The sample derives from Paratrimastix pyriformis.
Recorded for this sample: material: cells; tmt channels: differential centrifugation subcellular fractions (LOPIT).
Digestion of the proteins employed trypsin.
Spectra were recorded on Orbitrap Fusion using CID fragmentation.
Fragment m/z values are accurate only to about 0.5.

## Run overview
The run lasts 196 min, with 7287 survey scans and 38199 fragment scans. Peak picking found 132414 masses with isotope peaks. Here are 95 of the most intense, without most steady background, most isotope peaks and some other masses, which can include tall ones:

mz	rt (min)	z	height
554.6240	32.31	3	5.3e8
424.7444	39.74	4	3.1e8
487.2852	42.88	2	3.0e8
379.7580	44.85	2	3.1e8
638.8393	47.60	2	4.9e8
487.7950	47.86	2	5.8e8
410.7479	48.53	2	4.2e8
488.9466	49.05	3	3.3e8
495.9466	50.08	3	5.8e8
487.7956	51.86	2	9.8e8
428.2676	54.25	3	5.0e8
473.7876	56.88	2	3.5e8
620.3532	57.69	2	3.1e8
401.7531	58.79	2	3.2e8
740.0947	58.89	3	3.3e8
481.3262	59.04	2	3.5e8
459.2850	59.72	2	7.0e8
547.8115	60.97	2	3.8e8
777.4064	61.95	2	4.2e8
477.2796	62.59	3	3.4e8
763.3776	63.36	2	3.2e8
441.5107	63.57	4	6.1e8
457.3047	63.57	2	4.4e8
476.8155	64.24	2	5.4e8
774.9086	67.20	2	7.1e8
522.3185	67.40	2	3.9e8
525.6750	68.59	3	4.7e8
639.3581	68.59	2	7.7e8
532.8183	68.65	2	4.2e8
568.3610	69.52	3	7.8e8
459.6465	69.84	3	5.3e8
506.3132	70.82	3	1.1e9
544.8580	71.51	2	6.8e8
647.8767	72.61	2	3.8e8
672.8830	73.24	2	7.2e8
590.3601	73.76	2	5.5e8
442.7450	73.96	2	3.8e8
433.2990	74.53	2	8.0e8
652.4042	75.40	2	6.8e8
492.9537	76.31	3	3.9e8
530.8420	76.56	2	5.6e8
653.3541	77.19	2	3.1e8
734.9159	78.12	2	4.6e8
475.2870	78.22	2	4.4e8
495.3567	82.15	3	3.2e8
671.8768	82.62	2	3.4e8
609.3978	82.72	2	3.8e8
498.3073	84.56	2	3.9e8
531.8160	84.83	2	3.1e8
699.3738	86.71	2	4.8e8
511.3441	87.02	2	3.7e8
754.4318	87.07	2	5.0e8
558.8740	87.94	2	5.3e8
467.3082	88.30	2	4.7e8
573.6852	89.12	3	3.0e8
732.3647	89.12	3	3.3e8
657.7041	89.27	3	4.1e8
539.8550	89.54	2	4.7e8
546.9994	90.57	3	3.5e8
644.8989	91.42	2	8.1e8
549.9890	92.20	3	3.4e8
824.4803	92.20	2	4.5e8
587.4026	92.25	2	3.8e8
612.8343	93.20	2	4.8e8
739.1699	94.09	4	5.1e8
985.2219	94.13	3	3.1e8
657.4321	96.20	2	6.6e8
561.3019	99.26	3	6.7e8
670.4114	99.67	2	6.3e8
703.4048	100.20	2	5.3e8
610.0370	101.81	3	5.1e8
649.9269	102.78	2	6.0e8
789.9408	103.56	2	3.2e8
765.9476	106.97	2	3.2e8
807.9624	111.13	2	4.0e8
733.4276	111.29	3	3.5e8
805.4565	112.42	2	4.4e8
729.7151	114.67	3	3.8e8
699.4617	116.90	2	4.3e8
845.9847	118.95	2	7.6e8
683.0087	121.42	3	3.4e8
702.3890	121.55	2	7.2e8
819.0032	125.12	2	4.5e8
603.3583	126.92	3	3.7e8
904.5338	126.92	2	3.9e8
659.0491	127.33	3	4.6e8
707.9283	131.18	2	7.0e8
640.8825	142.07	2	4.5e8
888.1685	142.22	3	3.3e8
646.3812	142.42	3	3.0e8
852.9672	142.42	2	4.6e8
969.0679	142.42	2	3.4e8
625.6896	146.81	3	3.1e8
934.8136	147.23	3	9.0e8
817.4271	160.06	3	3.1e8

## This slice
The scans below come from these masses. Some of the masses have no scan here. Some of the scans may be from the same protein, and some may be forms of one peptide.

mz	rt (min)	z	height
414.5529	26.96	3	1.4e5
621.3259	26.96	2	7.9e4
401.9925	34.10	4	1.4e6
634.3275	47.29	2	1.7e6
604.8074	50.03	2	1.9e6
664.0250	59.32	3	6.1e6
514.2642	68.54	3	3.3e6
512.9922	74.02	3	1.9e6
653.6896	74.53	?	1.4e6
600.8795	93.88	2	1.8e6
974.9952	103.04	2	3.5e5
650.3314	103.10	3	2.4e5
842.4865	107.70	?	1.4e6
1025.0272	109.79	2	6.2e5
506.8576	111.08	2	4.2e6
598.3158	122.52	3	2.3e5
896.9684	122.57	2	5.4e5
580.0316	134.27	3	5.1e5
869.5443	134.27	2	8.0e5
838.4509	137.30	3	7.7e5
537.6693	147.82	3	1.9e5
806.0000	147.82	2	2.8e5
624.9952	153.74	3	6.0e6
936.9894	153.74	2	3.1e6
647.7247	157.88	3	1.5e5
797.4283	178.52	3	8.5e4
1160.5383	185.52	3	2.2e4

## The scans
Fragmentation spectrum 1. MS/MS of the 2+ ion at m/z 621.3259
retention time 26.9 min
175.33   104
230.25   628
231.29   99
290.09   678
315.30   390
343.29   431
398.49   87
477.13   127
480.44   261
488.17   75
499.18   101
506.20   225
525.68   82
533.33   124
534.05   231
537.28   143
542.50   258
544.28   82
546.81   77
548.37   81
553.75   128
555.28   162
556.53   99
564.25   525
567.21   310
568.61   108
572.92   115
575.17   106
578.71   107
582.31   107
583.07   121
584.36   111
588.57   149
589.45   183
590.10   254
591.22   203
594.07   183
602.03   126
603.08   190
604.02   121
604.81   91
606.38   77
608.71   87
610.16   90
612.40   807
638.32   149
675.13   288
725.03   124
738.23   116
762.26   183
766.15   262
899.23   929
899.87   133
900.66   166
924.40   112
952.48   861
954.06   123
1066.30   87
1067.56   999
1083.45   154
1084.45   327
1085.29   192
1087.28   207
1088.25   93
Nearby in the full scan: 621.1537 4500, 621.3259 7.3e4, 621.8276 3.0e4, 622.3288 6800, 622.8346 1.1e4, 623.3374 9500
Peak annotations: 290.09 = y2 +DR, 675.13 = y6, 762.26 = y7 +S, 899.23 = y8 +H, 343.29 = b1 +(+229.16)-L, 480.44 = b2 +H, 567.21 = b3 +S, 638.32 = b4 +A, 952.48 = b7 +QGE, 1067.56 = b8 +D, 315.30 = a1, 612.40 = parent-H2O²⁺
Proposed sequence: (+229.16)-LHSAQGEDR (confidence 99%)
Source protein: Uncharacterized protein (PAPYR_8494, A0ABQ8UAJ0)

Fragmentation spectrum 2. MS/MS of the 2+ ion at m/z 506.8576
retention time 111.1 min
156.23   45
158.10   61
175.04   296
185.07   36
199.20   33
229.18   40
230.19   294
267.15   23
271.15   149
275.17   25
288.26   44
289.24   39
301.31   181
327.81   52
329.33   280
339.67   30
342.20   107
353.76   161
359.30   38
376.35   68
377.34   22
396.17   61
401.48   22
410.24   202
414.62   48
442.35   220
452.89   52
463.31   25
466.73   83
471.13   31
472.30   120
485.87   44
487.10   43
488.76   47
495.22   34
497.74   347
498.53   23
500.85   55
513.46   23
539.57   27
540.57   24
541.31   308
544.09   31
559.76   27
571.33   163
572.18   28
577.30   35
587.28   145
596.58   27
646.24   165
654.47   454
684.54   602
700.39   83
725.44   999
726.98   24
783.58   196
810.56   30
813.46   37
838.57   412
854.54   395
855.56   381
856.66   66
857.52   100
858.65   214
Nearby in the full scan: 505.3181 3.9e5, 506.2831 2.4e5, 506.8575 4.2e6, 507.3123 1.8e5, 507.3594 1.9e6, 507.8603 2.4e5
Peak annotations: 175.04 = y1 +R, 288.26 = y2 +L, 359.30 = y3 +A, 472.30 = y4 +L, 571.33 = y5 +V, 684.54 = y6 +L, 329.33 = b1 +(+229.16)-V, 442.35 = b2 +L, 541.31 = b3 +V, 654.47 = b4 +L, 725.44 = b5 +A, 838.57 = b6 +L, 158.10 = y1-NH3, 271.15 = y2-NH3, 342.20 = y3-NH3, 301.31 = a1, 513.46 = a3, 497.74 = parent-H2O²⁺, 572.18 = y5 13C
Proposed sequence: (+229.16)-VLVLALR (confidence 99%)
Source protein: Uncharacterized protein (PAPYR_39, A0ABQ8UW90)

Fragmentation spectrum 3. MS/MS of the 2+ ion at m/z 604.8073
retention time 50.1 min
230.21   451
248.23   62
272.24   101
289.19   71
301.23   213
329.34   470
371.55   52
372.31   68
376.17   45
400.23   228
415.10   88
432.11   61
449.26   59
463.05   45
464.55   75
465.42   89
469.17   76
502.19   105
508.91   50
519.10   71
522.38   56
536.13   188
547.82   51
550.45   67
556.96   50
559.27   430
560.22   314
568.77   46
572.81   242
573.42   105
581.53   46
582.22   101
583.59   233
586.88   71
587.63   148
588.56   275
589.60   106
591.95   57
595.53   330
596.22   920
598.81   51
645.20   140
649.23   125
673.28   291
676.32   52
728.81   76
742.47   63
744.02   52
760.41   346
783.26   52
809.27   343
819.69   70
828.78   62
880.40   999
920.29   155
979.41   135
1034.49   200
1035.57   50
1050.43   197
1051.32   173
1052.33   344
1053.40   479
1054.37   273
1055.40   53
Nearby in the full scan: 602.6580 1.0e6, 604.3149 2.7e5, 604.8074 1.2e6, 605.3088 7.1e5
Peak annotations: 289.19 = y2 +NR, 449.26 = y3 +C(+57.02), 536.13 = y4 +S, 649.23 = y5 +I, 809.27 = y6 +C(+57.02), 880.40 = y7 +A, 329.34 = b1 +(+229.16)-V, 400.23 = b2 +A, 673.28 = b4 +C(+57.02)I, 760.41 = b5 +S, 920.29 = b6 +C(+57.02), 1034.49 = b7 +N, 432.11 = y3-NH3, 519.10 = y4-NH3, 742.47 = b5-H2O, 301.23 = a1, 372.31 = a2, 596.22 = parent-H2O²⁺, 1035.57 = b7 13C
Proposed sequence: (+229.16)-VAC(+57.02)ISC(+57.02)NR (confidence 99%)
Source protein: NADH:flavin oxidoreductase (PAPYR_2387, A0ABQ8UQ89)

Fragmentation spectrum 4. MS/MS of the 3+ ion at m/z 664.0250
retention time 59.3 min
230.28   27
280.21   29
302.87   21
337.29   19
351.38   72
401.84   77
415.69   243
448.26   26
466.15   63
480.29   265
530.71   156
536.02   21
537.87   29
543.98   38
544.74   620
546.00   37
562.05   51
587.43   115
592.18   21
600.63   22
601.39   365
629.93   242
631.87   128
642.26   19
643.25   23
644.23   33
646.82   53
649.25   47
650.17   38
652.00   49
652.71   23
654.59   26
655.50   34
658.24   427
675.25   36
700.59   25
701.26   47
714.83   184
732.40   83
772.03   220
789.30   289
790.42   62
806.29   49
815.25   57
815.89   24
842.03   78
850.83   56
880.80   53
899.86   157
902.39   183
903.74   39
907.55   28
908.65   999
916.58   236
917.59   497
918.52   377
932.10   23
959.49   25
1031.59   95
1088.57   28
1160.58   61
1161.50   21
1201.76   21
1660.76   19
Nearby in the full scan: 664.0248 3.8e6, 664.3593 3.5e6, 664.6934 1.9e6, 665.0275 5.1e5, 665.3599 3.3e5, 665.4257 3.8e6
Peak annotations: 448.26 = y4, 675.25 = y6 +LN, 732.40 = y7 +G, 789.30 = y8 +G, 902.39 = y9 +L, 1031.59 = y10 +E, 1160.58 = y11 +E, 587.43 = b1 +(+229.16)-K(+229.16), 351.38 = b2²⁺ +N, 415.69 = b3²⁺ +E, 959.49 = b4 +E, 480.29 = b4²⁺, 1088.57 = b5 +E, 544.74 = b5²⁺, 1201.76 = b6 +L, 601.39 = b6²⁺, 629.93 = b7²⁺ +G, 714.83 = b9²⁺ +GL, 772.03 = b10²⁺ +N, 908.65 = b13²⁺ +SAD, 842.03 = b12-H2O²⁺, 899.86 = b13-H2O²⁺ or b13-NH3²⁺, 790.42 = y8 13C, 1161.50 = y11 13C
Proposed sequence: (+229.16)-K(+229.16)NEEELGGLNSADR (confidence 99%)
Source protein: histone acetyltransferase (PAPYR_1805, A0ABQ8URD5)

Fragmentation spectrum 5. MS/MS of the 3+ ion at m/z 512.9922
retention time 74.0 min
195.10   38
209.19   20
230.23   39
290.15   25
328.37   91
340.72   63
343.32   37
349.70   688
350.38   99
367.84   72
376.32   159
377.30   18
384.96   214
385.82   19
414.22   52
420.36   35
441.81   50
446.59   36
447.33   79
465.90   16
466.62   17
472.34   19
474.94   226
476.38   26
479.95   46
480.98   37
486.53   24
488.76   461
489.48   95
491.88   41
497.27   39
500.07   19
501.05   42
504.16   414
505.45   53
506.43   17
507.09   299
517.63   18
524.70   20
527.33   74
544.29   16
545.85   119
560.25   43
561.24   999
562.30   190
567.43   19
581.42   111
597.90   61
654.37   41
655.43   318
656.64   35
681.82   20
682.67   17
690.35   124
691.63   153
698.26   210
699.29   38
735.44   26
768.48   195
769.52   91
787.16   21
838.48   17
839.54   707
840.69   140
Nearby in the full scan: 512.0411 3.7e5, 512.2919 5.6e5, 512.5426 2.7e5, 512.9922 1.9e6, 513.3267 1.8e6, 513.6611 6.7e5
Peak annotations: 376.32 = y1 +K(+229.16), 447.33 = y2 +A, 504.16 = y3 +G, 561.24 = y4 +G, 698.26 = y5 +H, 349.70 = y5²⁺, 441.81 = y7²⁺ +LA, 597.90 = y10²⁺ +AIQ, 343.32 = b1 +(+229.16)-I, 414.22 = b2 +A, 527.33 = b3 +I, 655.43 = b4 +Q, 328.37 = b4²⁺, 768.48 = b5 +L, 384.96 = b5²⁺, 839.54 = b6 +A, 420.36 = b6²⁺, 488.76 = b7²⁺ +H, 545.85 = b9²⁺ +GG, 581.42 = b10²⁺ +A, 507.09 = parent-H2O³⁺, 377.30 = y1 13C, 699.29 = y5 13C, 840.69 = b6 13C
Proposed sequence: (+229.16)-IAIQLAHGGAK(+229.16) (confidence 99%)
Source protein: NADH:flavin oxidoreductase (PAPYR_2387, A0ABQ8UQ89)

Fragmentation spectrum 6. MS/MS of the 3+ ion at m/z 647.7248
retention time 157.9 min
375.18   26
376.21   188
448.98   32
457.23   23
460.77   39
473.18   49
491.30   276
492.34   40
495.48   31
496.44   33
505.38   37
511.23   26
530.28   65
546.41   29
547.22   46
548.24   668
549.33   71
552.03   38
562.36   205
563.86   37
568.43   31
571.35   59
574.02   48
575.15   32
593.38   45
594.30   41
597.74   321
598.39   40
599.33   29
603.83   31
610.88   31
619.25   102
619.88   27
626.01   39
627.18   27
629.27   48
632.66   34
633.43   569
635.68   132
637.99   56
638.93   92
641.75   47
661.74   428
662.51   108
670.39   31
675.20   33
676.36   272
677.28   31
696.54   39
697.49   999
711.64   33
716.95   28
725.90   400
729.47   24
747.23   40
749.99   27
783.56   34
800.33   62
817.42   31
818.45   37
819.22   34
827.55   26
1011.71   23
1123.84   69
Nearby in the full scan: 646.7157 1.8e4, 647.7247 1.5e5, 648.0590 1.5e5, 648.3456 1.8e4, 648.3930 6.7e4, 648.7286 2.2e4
Peak annotations: 376.21 = y1 +K(+229.16), 491.30 = y2 +D, 548.24 = y3 +G, 619.25 = y4 +A, 676.36 = y5 +G, 747.23 = y6 +A, 818.45 = y7 +A, 571.35 = y10²⁺ +PLL, 597.74 = b9²⁺, 633.43 = b10²⁺ +A, 661.74 = b11²⁺ +G, 697.49 = b12²⁺ +A, 725.90 = b13²⁺ +G, 530.28 = y3-H2O, 511.23 = b2-H2O, 562.36 = b8²⁺ or y10-H2O²⁺, 492.34 = y2 13C, 549.33 = y3 13C, 677.28 = y5 13C
Proposed sequence: (+229.16)-LWSLAPLLAAGAGDK(+229.16) (confidence 99%)
Source protein: ADP-ribosylhydrolase ARH3 (PAPYR_9262, A0ABQ8UEB0)

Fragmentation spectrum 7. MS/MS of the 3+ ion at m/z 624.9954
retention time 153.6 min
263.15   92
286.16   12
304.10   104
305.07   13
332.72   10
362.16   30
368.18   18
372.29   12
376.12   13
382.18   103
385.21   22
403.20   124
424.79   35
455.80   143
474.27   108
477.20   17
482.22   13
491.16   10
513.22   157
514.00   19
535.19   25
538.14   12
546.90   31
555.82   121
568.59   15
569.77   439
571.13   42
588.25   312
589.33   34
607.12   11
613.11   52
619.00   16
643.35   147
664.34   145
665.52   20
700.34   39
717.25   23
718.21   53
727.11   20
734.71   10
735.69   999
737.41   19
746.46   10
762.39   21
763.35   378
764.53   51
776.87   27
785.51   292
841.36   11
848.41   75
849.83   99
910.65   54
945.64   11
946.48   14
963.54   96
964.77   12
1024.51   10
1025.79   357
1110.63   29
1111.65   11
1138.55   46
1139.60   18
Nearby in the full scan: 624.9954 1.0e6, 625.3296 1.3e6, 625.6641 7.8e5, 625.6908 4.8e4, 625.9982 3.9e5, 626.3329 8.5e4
Peak annotations: 304.10 = y2 +ER, 403.20 = y3 +V, 474.27 = y4 +A, 588.25 = y5 +N, 848.41 = y7 +LF, 424.79 = y7²⁺, 963.54 = y8 +D, 1110.63 = y9 +F, 555.82 = y9²⁺, 535.19 = b3 +(+229.16)-AAY, 664.34 = b4 +E, 763.35 = b5 +V, 382.18 = b5²⁺, 910.65 = b6 +F, 455.80 = b6²⁺, 513.22 = b7²⁺ +D, 1138.55 = b8 +L, 569.77 = b8²⁺, 643.35 = b9²⁺ +F, 700.34 = b10²⁺ +N, 735.69 = b11²⁺ +A, 785.51 = b12²⁺ +V, 849.83 = b13²⁺ +E, 385.21 = y3-H2O, 546.90 = y9-H2O²⁺, 589.33 = y5 13C, 665.52 = b4 13C, 764.53 = b5 13C, 1111.65 = y9 13C, 1139.60 = b8 13C
Proposed sequence: (+229.16)-AAYEVFDLFNAVER (confidence 99%)
Source protein: Band 7/Mec-2 family protein (PAPYR_6791, A0ABQ8UGX3)

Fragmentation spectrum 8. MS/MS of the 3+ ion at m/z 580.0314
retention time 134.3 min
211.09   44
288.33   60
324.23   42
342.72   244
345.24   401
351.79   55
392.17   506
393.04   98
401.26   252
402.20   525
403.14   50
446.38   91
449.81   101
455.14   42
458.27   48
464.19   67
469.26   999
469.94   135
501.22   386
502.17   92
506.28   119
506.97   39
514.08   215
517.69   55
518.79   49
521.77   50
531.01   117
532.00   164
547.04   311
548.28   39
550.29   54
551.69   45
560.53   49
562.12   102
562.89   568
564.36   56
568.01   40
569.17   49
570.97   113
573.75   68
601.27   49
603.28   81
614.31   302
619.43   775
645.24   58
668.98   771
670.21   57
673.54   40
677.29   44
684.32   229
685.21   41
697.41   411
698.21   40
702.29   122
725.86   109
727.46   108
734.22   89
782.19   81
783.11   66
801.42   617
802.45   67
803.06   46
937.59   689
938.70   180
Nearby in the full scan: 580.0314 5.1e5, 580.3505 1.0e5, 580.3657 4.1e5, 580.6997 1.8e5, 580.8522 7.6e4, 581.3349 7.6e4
Peak annotations: 288.33 = y2 +IR, 345.24 = y3 +G, 402.20 = y4 +G, 501.22 = y5 +V, 614.31 = y6 +L, 727.46 = y7 +I, 937.59 = y9 +PL, 469.26 = y9²⁺, 601.27 = b4, 702.29 = b5 +T, 801.42 = b6 +V, 401.26 = b6²⁺, 449.81 = b7²⁺ +P, 506.28 = b8²⁺ +L, 562.89 = b9²⁺ +I, 668.98 = b11²⁺ +LV, 697.41 = b12²⁺ +G, 725.86 = b13²⁺ +G, 684.32 = b5-H2O, 403.14 = y4 13C, 685.21 = b5-H2O 13C, 802.45 = b6 13C, 938.70 = y9 13C
Proposed sequence: (+229.16)-QSGVTVPLILVGGIR (confidence 99%)
Source protein: NADH:flavin oxidoreductase (PAPYR_2387, A0ABQ8UQ89)

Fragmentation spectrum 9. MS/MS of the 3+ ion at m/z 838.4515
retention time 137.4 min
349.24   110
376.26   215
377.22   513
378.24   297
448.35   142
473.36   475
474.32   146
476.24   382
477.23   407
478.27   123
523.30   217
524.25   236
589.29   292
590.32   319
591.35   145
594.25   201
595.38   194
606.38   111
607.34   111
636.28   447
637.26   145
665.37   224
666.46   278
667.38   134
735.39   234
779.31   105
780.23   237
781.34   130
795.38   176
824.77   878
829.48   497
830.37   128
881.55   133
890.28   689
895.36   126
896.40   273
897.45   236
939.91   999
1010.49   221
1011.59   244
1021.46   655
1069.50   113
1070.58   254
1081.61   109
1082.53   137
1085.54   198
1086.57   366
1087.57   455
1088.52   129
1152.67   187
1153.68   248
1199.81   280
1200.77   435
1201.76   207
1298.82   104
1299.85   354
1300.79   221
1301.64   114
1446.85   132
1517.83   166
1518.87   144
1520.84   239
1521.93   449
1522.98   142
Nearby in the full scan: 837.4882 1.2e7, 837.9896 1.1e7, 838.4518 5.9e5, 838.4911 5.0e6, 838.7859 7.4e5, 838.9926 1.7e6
Peak annotations: 376.26 = y1 +K(+229.16), 473.36 = y2 +P, 636.28 = y3 +Y, 735.39 = y4 +V, 606.38 = y8²⁺, 890.28 = b15²⁺, 939.91 = b16²⁺ +V, 824.77 = b14-H2O²⁺, 1021.46 = y17²⁺ or b17²⁺, 474.32 = y2 13C, 637.26 = y3 13C
Proposed sequence: (+229.16)-ENPGLDASMSAYTVLVYPK(+229.16) (confidence 80%)
Source protein: Uncharacterized protein (PAPYR_8494, A0ABQ8UAJ0), if the peptide is right

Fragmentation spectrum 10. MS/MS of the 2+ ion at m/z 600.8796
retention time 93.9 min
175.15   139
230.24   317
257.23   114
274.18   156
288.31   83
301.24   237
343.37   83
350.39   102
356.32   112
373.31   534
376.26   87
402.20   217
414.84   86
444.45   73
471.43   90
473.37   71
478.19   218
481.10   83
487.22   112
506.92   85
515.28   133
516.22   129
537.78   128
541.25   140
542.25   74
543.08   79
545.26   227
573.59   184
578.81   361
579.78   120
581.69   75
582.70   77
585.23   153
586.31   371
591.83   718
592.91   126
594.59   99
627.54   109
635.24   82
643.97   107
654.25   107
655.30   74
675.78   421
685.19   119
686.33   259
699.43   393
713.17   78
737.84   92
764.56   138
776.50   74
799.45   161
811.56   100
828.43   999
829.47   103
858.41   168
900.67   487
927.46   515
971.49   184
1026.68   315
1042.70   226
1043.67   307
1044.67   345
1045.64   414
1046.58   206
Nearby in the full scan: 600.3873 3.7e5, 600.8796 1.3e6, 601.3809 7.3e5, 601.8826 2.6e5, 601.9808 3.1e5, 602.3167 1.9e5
Peak annotations: 175.15 = y1 +R, 274.18 = y2 +V, 373.31 = y3 +V, 686.33 = y6 +ALE, 799.45 = y7 +I, 900.67 = y8 +T, 301.24 = b1 +(+229.16)-A, 402.20 = b2 +T, 515.28 = b3 +I, 586.31 = b4 +A, 699.43 = b5 +L, 828.43 = b6 +E, 927.46 = b7 +V, 1026.68 = b8 +V, 487.22 = a3, 591.83 = parent-H2O²⁺, 829.47 = b6 13C
Proposed sequence: (+229.16)-ATIALEVVR (confidence 99%)
Source protein: NADH:flavin oxidoreductase (PAPYR_2387, A0ABQ8UQ89)

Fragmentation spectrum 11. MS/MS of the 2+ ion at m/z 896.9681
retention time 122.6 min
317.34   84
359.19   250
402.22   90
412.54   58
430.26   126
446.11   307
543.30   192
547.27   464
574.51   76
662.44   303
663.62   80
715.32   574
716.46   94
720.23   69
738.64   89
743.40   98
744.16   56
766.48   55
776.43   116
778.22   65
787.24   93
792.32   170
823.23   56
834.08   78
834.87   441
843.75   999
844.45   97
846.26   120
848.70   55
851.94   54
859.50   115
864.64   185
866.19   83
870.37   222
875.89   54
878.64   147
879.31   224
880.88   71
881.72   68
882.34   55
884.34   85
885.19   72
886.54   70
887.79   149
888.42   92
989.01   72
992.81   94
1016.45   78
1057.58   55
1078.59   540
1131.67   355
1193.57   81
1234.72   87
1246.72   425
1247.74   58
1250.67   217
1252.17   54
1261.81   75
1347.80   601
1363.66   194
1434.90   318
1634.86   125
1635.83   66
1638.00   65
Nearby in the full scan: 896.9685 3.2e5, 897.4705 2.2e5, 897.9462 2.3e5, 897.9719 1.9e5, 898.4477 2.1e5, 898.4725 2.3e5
Peak annotations: 547.27 = y5, 662.44 = y6 +D, 1078.59 = y10, 1193.57 = y11 +D, 1250.67 = y12 +G, 1363.66 = y13 +I, 317.34 = b1 +(+229.16)-S, 430.26 = b2 +I, 543.30 = b3 +I, 715.32 = b5 +GD, 846.26 = b6 +M, 1016.45 = b8 +GL, 1131.67 = b9 +D, 1246.72 = b10 +D, 1347.80 = b11 +T, 886.54 = b7-NH3, 402.22 = a2, 446.11 = y4 or y8²⁺, 887.79 = parent-H2O²⁺, 663.62 = y6 13C, 716.46 = b5 13C, 1247.74 = b10 13C
Proposed sequence: (+229.16)-SIIGDMGLDDTLASR (confidence 99%)
Source protein: Band 7/Mec-2 family protein (PAPYR_6791, A0ABQ8UGX3)

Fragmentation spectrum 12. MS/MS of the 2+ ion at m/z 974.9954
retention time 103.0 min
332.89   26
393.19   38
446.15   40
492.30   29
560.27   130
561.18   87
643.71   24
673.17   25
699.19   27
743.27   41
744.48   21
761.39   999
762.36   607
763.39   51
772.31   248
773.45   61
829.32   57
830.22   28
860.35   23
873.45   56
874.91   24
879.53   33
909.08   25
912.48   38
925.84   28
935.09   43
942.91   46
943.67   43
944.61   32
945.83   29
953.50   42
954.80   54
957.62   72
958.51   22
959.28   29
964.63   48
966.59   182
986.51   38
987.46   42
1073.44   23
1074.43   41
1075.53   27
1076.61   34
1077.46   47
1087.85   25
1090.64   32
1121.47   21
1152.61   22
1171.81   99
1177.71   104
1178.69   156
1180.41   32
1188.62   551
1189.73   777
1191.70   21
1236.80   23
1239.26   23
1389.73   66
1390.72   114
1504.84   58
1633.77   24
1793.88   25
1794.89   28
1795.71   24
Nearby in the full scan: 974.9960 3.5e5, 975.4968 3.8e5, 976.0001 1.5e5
Peak annotations: 393.19 = y3 +FAR, 492.30 = y4 +V, 761.39 = y7 +PTA, 1076.61 = y10 +LSD, 1177.71 = y11 +T, 1389.73 = y13 +PD, 446.15 = b2 +(+229.16)-SE, 560.27 = b3 +N, 772.31 = b5 +PD, 873.45 = b6 +T, 986.51 = b7 +L, 1073.44 = b8 +S, 1188.62 = b9 +D, 762.36 = y7 13C, 773.45 = b5 13C
Proposed sequence: (+229.16)-SENPDTLSDPTAVFAR (confidence 99%)
Source protein: ADP-ribosylhydrolase ARH3 (PAPYR_9262, A0ABQ8UEB0)

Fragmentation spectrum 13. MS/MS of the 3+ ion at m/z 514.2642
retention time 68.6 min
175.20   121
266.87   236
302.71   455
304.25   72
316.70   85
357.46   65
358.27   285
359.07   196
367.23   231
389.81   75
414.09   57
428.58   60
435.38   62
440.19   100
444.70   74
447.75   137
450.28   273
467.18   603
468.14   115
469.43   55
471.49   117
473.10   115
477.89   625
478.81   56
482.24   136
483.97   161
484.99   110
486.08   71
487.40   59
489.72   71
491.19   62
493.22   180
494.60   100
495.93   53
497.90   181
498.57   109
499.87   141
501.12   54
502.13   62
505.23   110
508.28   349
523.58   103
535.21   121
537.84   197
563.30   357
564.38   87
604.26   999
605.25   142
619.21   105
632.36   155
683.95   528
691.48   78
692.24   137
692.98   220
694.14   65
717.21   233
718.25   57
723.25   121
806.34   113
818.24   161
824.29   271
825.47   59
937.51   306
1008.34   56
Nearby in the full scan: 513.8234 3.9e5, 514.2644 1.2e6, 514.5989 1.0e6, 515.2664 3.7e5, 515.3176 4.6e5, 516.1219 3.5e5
Peak annotations: 175.20 = y1 +R, 304.25 = y2 +E, 467.18 = y3 +Y, 604.26 = y4 +H, 302.71 = y4²⁺, 717.21 = y5 +L, 818.24 = y6 +T, 489.72 = y7²⁺ +C(+57.02), 450.28 = b2 +(+229.16)-GY, 563.30 = b3 +L, 723.25 = b4 +C(+57.02), 824.29 = b5 +T, 937.51 = b6 +L, 469.43 = b6²⁺, 683.95 = b9²⁺ +HYE, 806.34 = b5-H2O, 535.21 = a3, 508.28 = parent-H2O³⁺, 468.14 = y3 13C, 564.38 = b3 13C, 605.25 = y4 13C, 718.25 = y5 13C, 825.47 = b5 13C
Proposed sequence: (+229.16)-GYLC(+57.02)TLHYER (confidence 99%)
Source protein: Uncharacterized protein (PAPYR_8494, A0ABQ8UAJ0)

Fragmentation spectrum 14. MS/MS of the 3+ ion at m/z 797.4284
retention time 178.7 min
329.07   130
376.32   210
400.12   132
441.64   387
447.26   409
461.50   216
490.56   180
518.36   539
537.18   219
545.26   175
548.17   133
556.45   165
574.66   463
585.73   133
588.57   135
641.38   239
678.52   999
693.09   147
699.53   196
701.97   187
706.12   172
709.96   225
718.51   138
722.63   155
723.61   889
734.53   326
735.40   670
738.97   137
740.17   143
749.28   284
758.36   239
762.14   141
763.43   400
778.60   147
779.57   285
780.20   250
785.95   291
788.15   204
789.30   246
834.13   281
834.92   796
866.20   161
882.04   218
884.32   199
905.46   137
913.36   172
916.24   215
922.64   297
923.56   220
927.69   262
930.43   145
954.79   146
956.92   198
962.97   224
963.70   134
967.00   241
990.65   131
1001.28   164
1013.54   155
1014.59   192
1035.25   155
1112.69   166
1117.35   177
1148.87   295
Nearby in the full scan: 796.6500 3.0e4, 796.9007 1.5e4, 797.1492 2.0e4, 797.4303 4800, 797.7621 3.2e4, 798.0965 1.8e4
Peak annotations: 723.61 = y6, 922.64 = y9 +GAA, 518.36 = y10²⁺ +L, 641.38 = b5, 1112.69 = b10, 585.73 = b11²⁺ +G, 678.52 = b13²⁺ +DA, 735.40 = b14²⁺ +L, 763.43 = b15²⁺ +G, 834.92 = b17²⁺ +AA, 927.69 = b19²⁺ +GE, 1001.28 = b20²⁺ +F, 923.56 = y9 13C
Proposed sequence: (+229.16)-AVGALLGAMVGDALGAAGEFNTR (confidence 90%)
Source protein: ADP-ribosylhydrolase ARH3 (PAPYR_9262, A0ABQ8UEB0)

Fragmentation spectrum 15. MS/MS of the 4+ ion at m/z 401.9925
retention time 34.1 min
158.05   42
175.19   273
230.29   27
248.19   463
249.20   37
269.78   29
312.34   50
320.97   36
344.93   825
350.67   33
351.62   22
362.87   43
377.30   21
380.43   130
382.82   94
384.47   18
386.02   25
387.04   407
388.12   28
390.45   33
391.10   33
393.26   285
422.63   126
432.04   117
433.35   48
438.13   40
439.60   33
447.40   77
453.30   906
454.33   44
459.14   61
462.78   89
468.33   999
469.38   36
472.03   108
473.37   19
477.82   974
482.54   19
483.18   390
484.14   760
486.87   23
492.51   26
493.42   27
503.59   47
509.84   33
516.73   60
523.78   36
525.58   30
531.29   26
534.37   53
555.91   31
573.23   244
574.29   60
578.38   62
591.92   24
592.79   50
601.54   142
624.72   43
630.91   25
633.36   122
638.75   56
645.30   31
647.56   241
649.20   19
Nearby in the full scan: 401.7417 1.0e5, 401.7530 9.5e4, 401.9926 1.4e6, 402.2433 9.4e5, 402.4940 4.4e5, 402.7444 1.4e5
Peak annotations: nothing assigned
Proposed sequence: unknown

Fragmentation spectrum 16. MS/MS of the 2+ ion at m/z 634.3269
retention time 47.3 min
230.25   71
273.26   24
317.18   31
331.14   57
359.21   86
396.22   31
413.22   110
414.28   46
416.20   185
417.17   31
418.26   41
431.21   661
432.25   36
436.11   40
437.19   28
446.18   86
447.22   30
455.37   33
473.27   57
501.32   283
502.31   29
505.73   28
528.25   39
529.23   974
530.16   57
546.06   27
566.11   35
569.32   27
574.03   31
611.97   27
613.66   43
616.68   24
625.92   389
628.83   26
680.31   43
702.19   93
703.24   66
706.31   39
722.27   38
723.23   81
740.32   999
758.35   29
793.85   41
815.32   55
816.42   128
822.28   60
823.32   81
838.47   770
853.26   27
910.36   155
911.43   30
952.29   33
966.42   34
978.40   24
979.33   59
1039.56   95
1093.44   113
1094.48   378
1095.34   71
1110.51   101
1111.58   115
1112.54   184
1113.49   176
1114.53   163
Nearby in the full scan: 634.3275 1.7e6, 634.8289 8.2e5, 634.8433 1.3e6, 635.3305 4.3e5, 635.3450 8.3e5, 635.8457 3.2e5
Peak annotations: 566.11 = y4, 822.28 = y6 +QQ, 317.18 = b1 +(+229.16)-S, 446.18 = b2 +E, 702.19 = b4 +QQ, 815.32 = b5 +L, 978.40 = b6 +Y, 1093.44 = b7 +D, 436.11 = y3-NH3, 418.26 = a2, 447.22 = b2 13C
Proposed sequence: (+229.16)-SEQQLYDR (confidence 80%)
Source protein: Ubiquitin-activating enzyme E1 1 (PAPYR_3168, A0ABQ8UUX3), if the peptide is right

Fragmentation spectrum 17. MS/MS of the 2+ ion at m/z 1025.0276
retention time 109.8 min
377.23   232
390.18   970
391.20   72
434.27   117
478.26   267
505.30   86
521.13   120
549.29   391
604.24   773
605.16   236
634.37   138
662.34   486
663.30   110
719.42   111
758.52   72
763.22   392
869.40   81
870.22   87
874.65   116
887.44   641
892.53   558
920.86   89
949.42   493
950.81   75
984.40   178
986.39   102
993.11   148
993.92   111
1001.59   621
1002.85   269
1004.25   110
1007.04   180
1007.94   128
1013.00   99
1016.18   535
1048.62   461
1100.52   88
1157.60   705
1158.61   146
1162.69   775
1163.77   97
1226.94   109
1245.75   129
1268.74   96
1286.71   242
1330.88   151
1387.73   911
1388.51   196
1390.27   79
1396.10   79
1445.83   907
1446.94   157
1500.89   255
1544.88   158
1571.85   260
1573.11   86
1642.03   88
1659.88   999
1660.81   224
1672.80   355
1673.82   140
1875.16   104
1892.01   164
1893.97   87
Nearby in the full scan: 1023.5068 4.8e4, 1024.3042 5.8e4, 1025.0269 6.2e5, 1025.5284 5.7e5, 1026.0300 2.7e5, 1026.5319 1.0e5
Peak annotations: nothing assigned
Proposed sequence: no confident match

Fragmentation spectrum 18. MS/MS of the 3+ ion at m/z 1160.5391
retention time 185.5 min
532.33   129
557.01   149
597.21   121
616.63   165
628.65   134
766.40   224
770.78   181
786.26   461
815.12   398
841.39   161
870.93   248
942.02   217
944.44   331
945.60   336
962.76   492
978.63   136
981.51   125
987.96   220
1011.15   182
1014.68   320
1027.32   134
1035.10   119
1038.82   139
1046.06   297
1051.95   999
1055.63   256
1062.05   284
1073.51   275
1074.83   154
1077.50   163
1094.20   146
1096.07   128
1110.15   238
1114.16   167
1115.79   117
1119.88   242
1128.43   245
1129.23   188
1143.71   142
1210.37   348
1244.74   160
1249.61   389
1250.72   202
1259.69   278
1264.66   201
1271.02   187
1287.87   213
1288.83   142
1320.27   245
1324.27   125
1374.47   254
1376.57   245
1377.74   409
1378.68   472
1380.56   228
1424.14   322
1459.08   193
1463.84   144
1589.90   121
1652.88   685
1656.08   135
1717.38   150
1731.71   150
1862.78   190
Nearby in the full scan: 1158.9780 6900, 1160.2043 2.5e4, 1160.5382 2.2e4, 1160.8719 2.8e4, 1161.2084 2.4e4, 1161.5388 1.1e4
Peak annotations: 962.76 = y8, 1287.87 = y11 +PDL, 766.40 = y13²⁺ +EN, 945.60 = y16²⁺ +DDE, 1051.95 = y18²⁺ +PD, 1115.79 = y19²⁺ +Q, 786.26 = b4, 1249.61 = b8, 1377.74 = b9 +Q, 1589.90 = b11 +PD, 1652.88 = b26²⁺, 1264.66 = y22-H2O²⁺, 1250.72 = b8 13C, 1288.83 = y11 13C
Proposed sequence: (+229.16)-MFFMFQGMQPDDDEENPDLFTVLNNVR via the M+1 peak (confidence 90%)
Source protein: DnaJ subfamily B member 14 (PAPYR_2472, A0ABQ8UPD2)

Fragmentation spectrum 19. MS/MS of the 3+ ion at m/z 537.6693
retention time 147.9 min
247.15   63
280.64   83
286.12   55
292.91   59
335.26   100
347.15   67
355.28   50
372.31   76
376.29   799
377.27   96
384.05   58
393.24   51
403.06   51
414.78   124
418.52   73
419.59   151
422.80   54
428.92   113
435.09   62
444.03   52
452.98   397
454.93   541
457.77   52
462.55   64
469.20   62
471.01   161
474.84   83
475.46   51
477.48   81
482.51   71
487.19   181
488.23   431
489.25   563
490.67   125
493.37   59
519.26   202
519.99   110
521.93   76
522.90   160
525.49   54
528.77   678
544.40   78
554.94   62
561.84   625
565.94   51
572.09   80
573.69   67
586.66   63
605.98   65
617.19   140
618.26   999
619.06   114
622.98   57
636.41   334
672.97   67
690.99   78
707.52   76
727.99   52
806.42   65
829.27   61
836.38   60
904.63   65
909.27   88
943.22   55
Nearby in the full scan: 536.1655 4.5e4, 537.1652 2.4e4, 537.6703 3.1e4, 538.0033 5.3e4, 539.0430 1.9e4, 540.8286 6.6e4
Peak annotations: 376.29 = y1 +K(+229.16), 489.25 = y2 +L, 636.41 = y3 +F, 707.52 = y4 +A, 806.42 = y5 +V, 393.24 = b1 +(+229.16)-Y, 904.63 = b6, 452.98 = b6²⁺, 488.23 = b7²⁺ +A, 561.84 = b8²⁺ +F, 618.26 = b9²⁺ +L, 377.27 = y1 13C
Proposed sequence: (+229.16)-YGLLEVAFLK(+229.16) (confidence 99%)
Source protein: ADP-ribosylhydrolase ARH3 (PAPYR_9262, A0ABQ8UEB0)

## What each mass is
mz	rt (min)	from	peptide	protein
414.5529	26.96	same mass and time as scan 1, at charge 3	(+229.16)-LHSAQGEDR	Uncharacterized protein (A0ABQ8UAJ0)
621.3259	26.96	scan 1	(+229.16)-LHSAQGEDR	Uncharacterized protein (A0ABQ8UAJ0)
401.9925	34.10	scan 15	not assigned	-
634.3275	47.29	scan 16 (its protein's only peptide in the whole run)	(+229.16)-SEQQLYDR (uncertain)	Ubiquitin-activating enzyme E1 1 (A0ABQ8UUX3), if the peptide is right (rests on one peptide)
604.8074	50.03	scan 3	(+229.16)-VAC(+57.02)ISC(+57.02)NR	NADH:flavin oxidoreductase (A0ABQ8UQ89)
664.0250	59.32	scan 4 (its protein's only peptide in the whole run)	(+229.16)-K(+229.16)NEEELGGLNSADR	histone acetyltransferase (A0ABQ8URD5) (rests on one peptide)
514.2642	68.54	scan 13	(+229.16)-GYLC(+57.02)TLHYER	Uncharacterized protein (A0ABQ8UAJ0)
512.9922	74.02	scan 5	(+229.16)-IAIQLAHGGAK(+229.16)	NADH:flavin oxidoreductase (A0ABQ8UQ89)
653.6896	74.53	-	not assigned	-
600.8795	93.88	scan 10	(+229.16)-ATIALEVVR	NADH:flavin oxidoreductase (A0ABQ8UQ89)
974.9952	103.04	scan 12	(+229.16)-SENPDTLSDPTAVFAR	ADP-ribosylhydrolase ARH3 (A0ABQ8UEB0)
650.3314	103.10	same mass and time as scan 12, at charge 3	(+229.16)-SENPDTLSDPTAVFAR	ADP-ribosylhydrolase ARH3 (A0ABQ8UEB0)
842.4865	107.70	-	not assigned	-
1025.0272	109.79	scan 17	not assigned	-
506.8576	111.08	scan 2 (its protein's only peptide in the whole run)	(+229.16)-VLVLALR	Uncharacterized protein (A0ABQ8UW90) (rests on one peptide)
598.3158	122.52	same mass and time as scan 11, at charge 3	(+229.16)-SIIGDMGLDDTLASR	Band 7/Mec-2 family protein (A0ABQ8UGX3)
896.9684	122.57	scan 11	(+229.16)-SIIGDMGLDDTLASR	Band 7/Mec-2 family protein (A0ABQ8UGX3)
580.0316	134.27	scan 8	(+229.16)-QSGVTVPLILVGGIR	NADH:flavin oxidoreductase (A0ABQ8UQ89)
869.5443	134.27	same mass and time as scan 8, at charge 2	(+229.16)-QSGVTVPLILVGGIR	NADH:flavin oxidoreductase (A0ABQ8UQ89)
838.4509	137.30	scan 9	(+229.16)-ENPGLDASMSAYTVLVYPK(+229.16) (uncertain)	Uncharacterized protein (A0ABQ8UAJ0), if the peptide is right
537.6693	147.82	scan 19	(+229.16)-YGLLEVAFLK(+229.16)	ADP-ribosylhydrolase ARH3 (A0ABQ8UEB0)
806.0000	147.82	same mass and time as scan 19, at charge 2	(+229.16)-YGLLEVAFLK(+229.16)	ADP-ribosylhydrolase ARH3 (A0ABQ8UEB0)
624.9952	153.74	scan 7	(+229.16)-AAYEVFDLFNAVER	Band 7/Mec-2 family protein (A0ABQ8UGX3)
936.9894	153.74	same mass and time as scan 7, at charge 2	(+229.16)-AAYEVFDLFNAVER	Band 7/Mec-2 family protein (A0ABQ8UGX3)
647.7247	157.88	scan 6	(+229.16)-LWSLAPLLAAGAGDK(+229.16)	ADP-ribosylhydrolase ARH3 (A0ABQ8UEB0)
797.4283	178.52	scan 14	(+229.16)-AVGALLGAMVGDALGAAGEFNTR	ADP-ribosylhydrolase ARH3 (A0ABQ8UEB0)
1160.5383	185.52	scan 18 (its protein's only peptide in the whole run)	(+229.16)-MFFMFQGMQPDDDEENPDLFTVLNNVR via the M+1 peak	DnaJ subfamily B member 14 (A0ABQ8UPD2) (rests on one peptide)

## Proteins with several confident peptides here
- Scans 1 and 13: 2 peptides of Uncharacterized protein (PAPYR_8494, A0ABQ8UAJ0). These scans cover residues 125-134 and 332-340 of its 496 residues. Scan 9 may belong here too.
- Scans 3, 5, 8 and 10: 4 peptides of NADH:flavin oxidoreductase (PAPYR_2387, A0ABQ8UQ89). These scans cover residues 102-112, 189-197, 283-297 and 338-345 of its 368 residues.
- Scans 6, 12, 14 and 19: 4 peptides of ADP-ribosylhydrolase ARH3 (PAPYR_9262, A0ABQ8UEB0). These scans cover residues 10-32, 627-641, 940-955 and 1106-1115 of its 1150 residues.
- Scans 7 and 11: 2 peptides of Band 7/Mec-2 family protein (PAPYR_6791, A0ABQ8UGX3). These scans cover residues 251-264 and 272-286 of its 467 residues.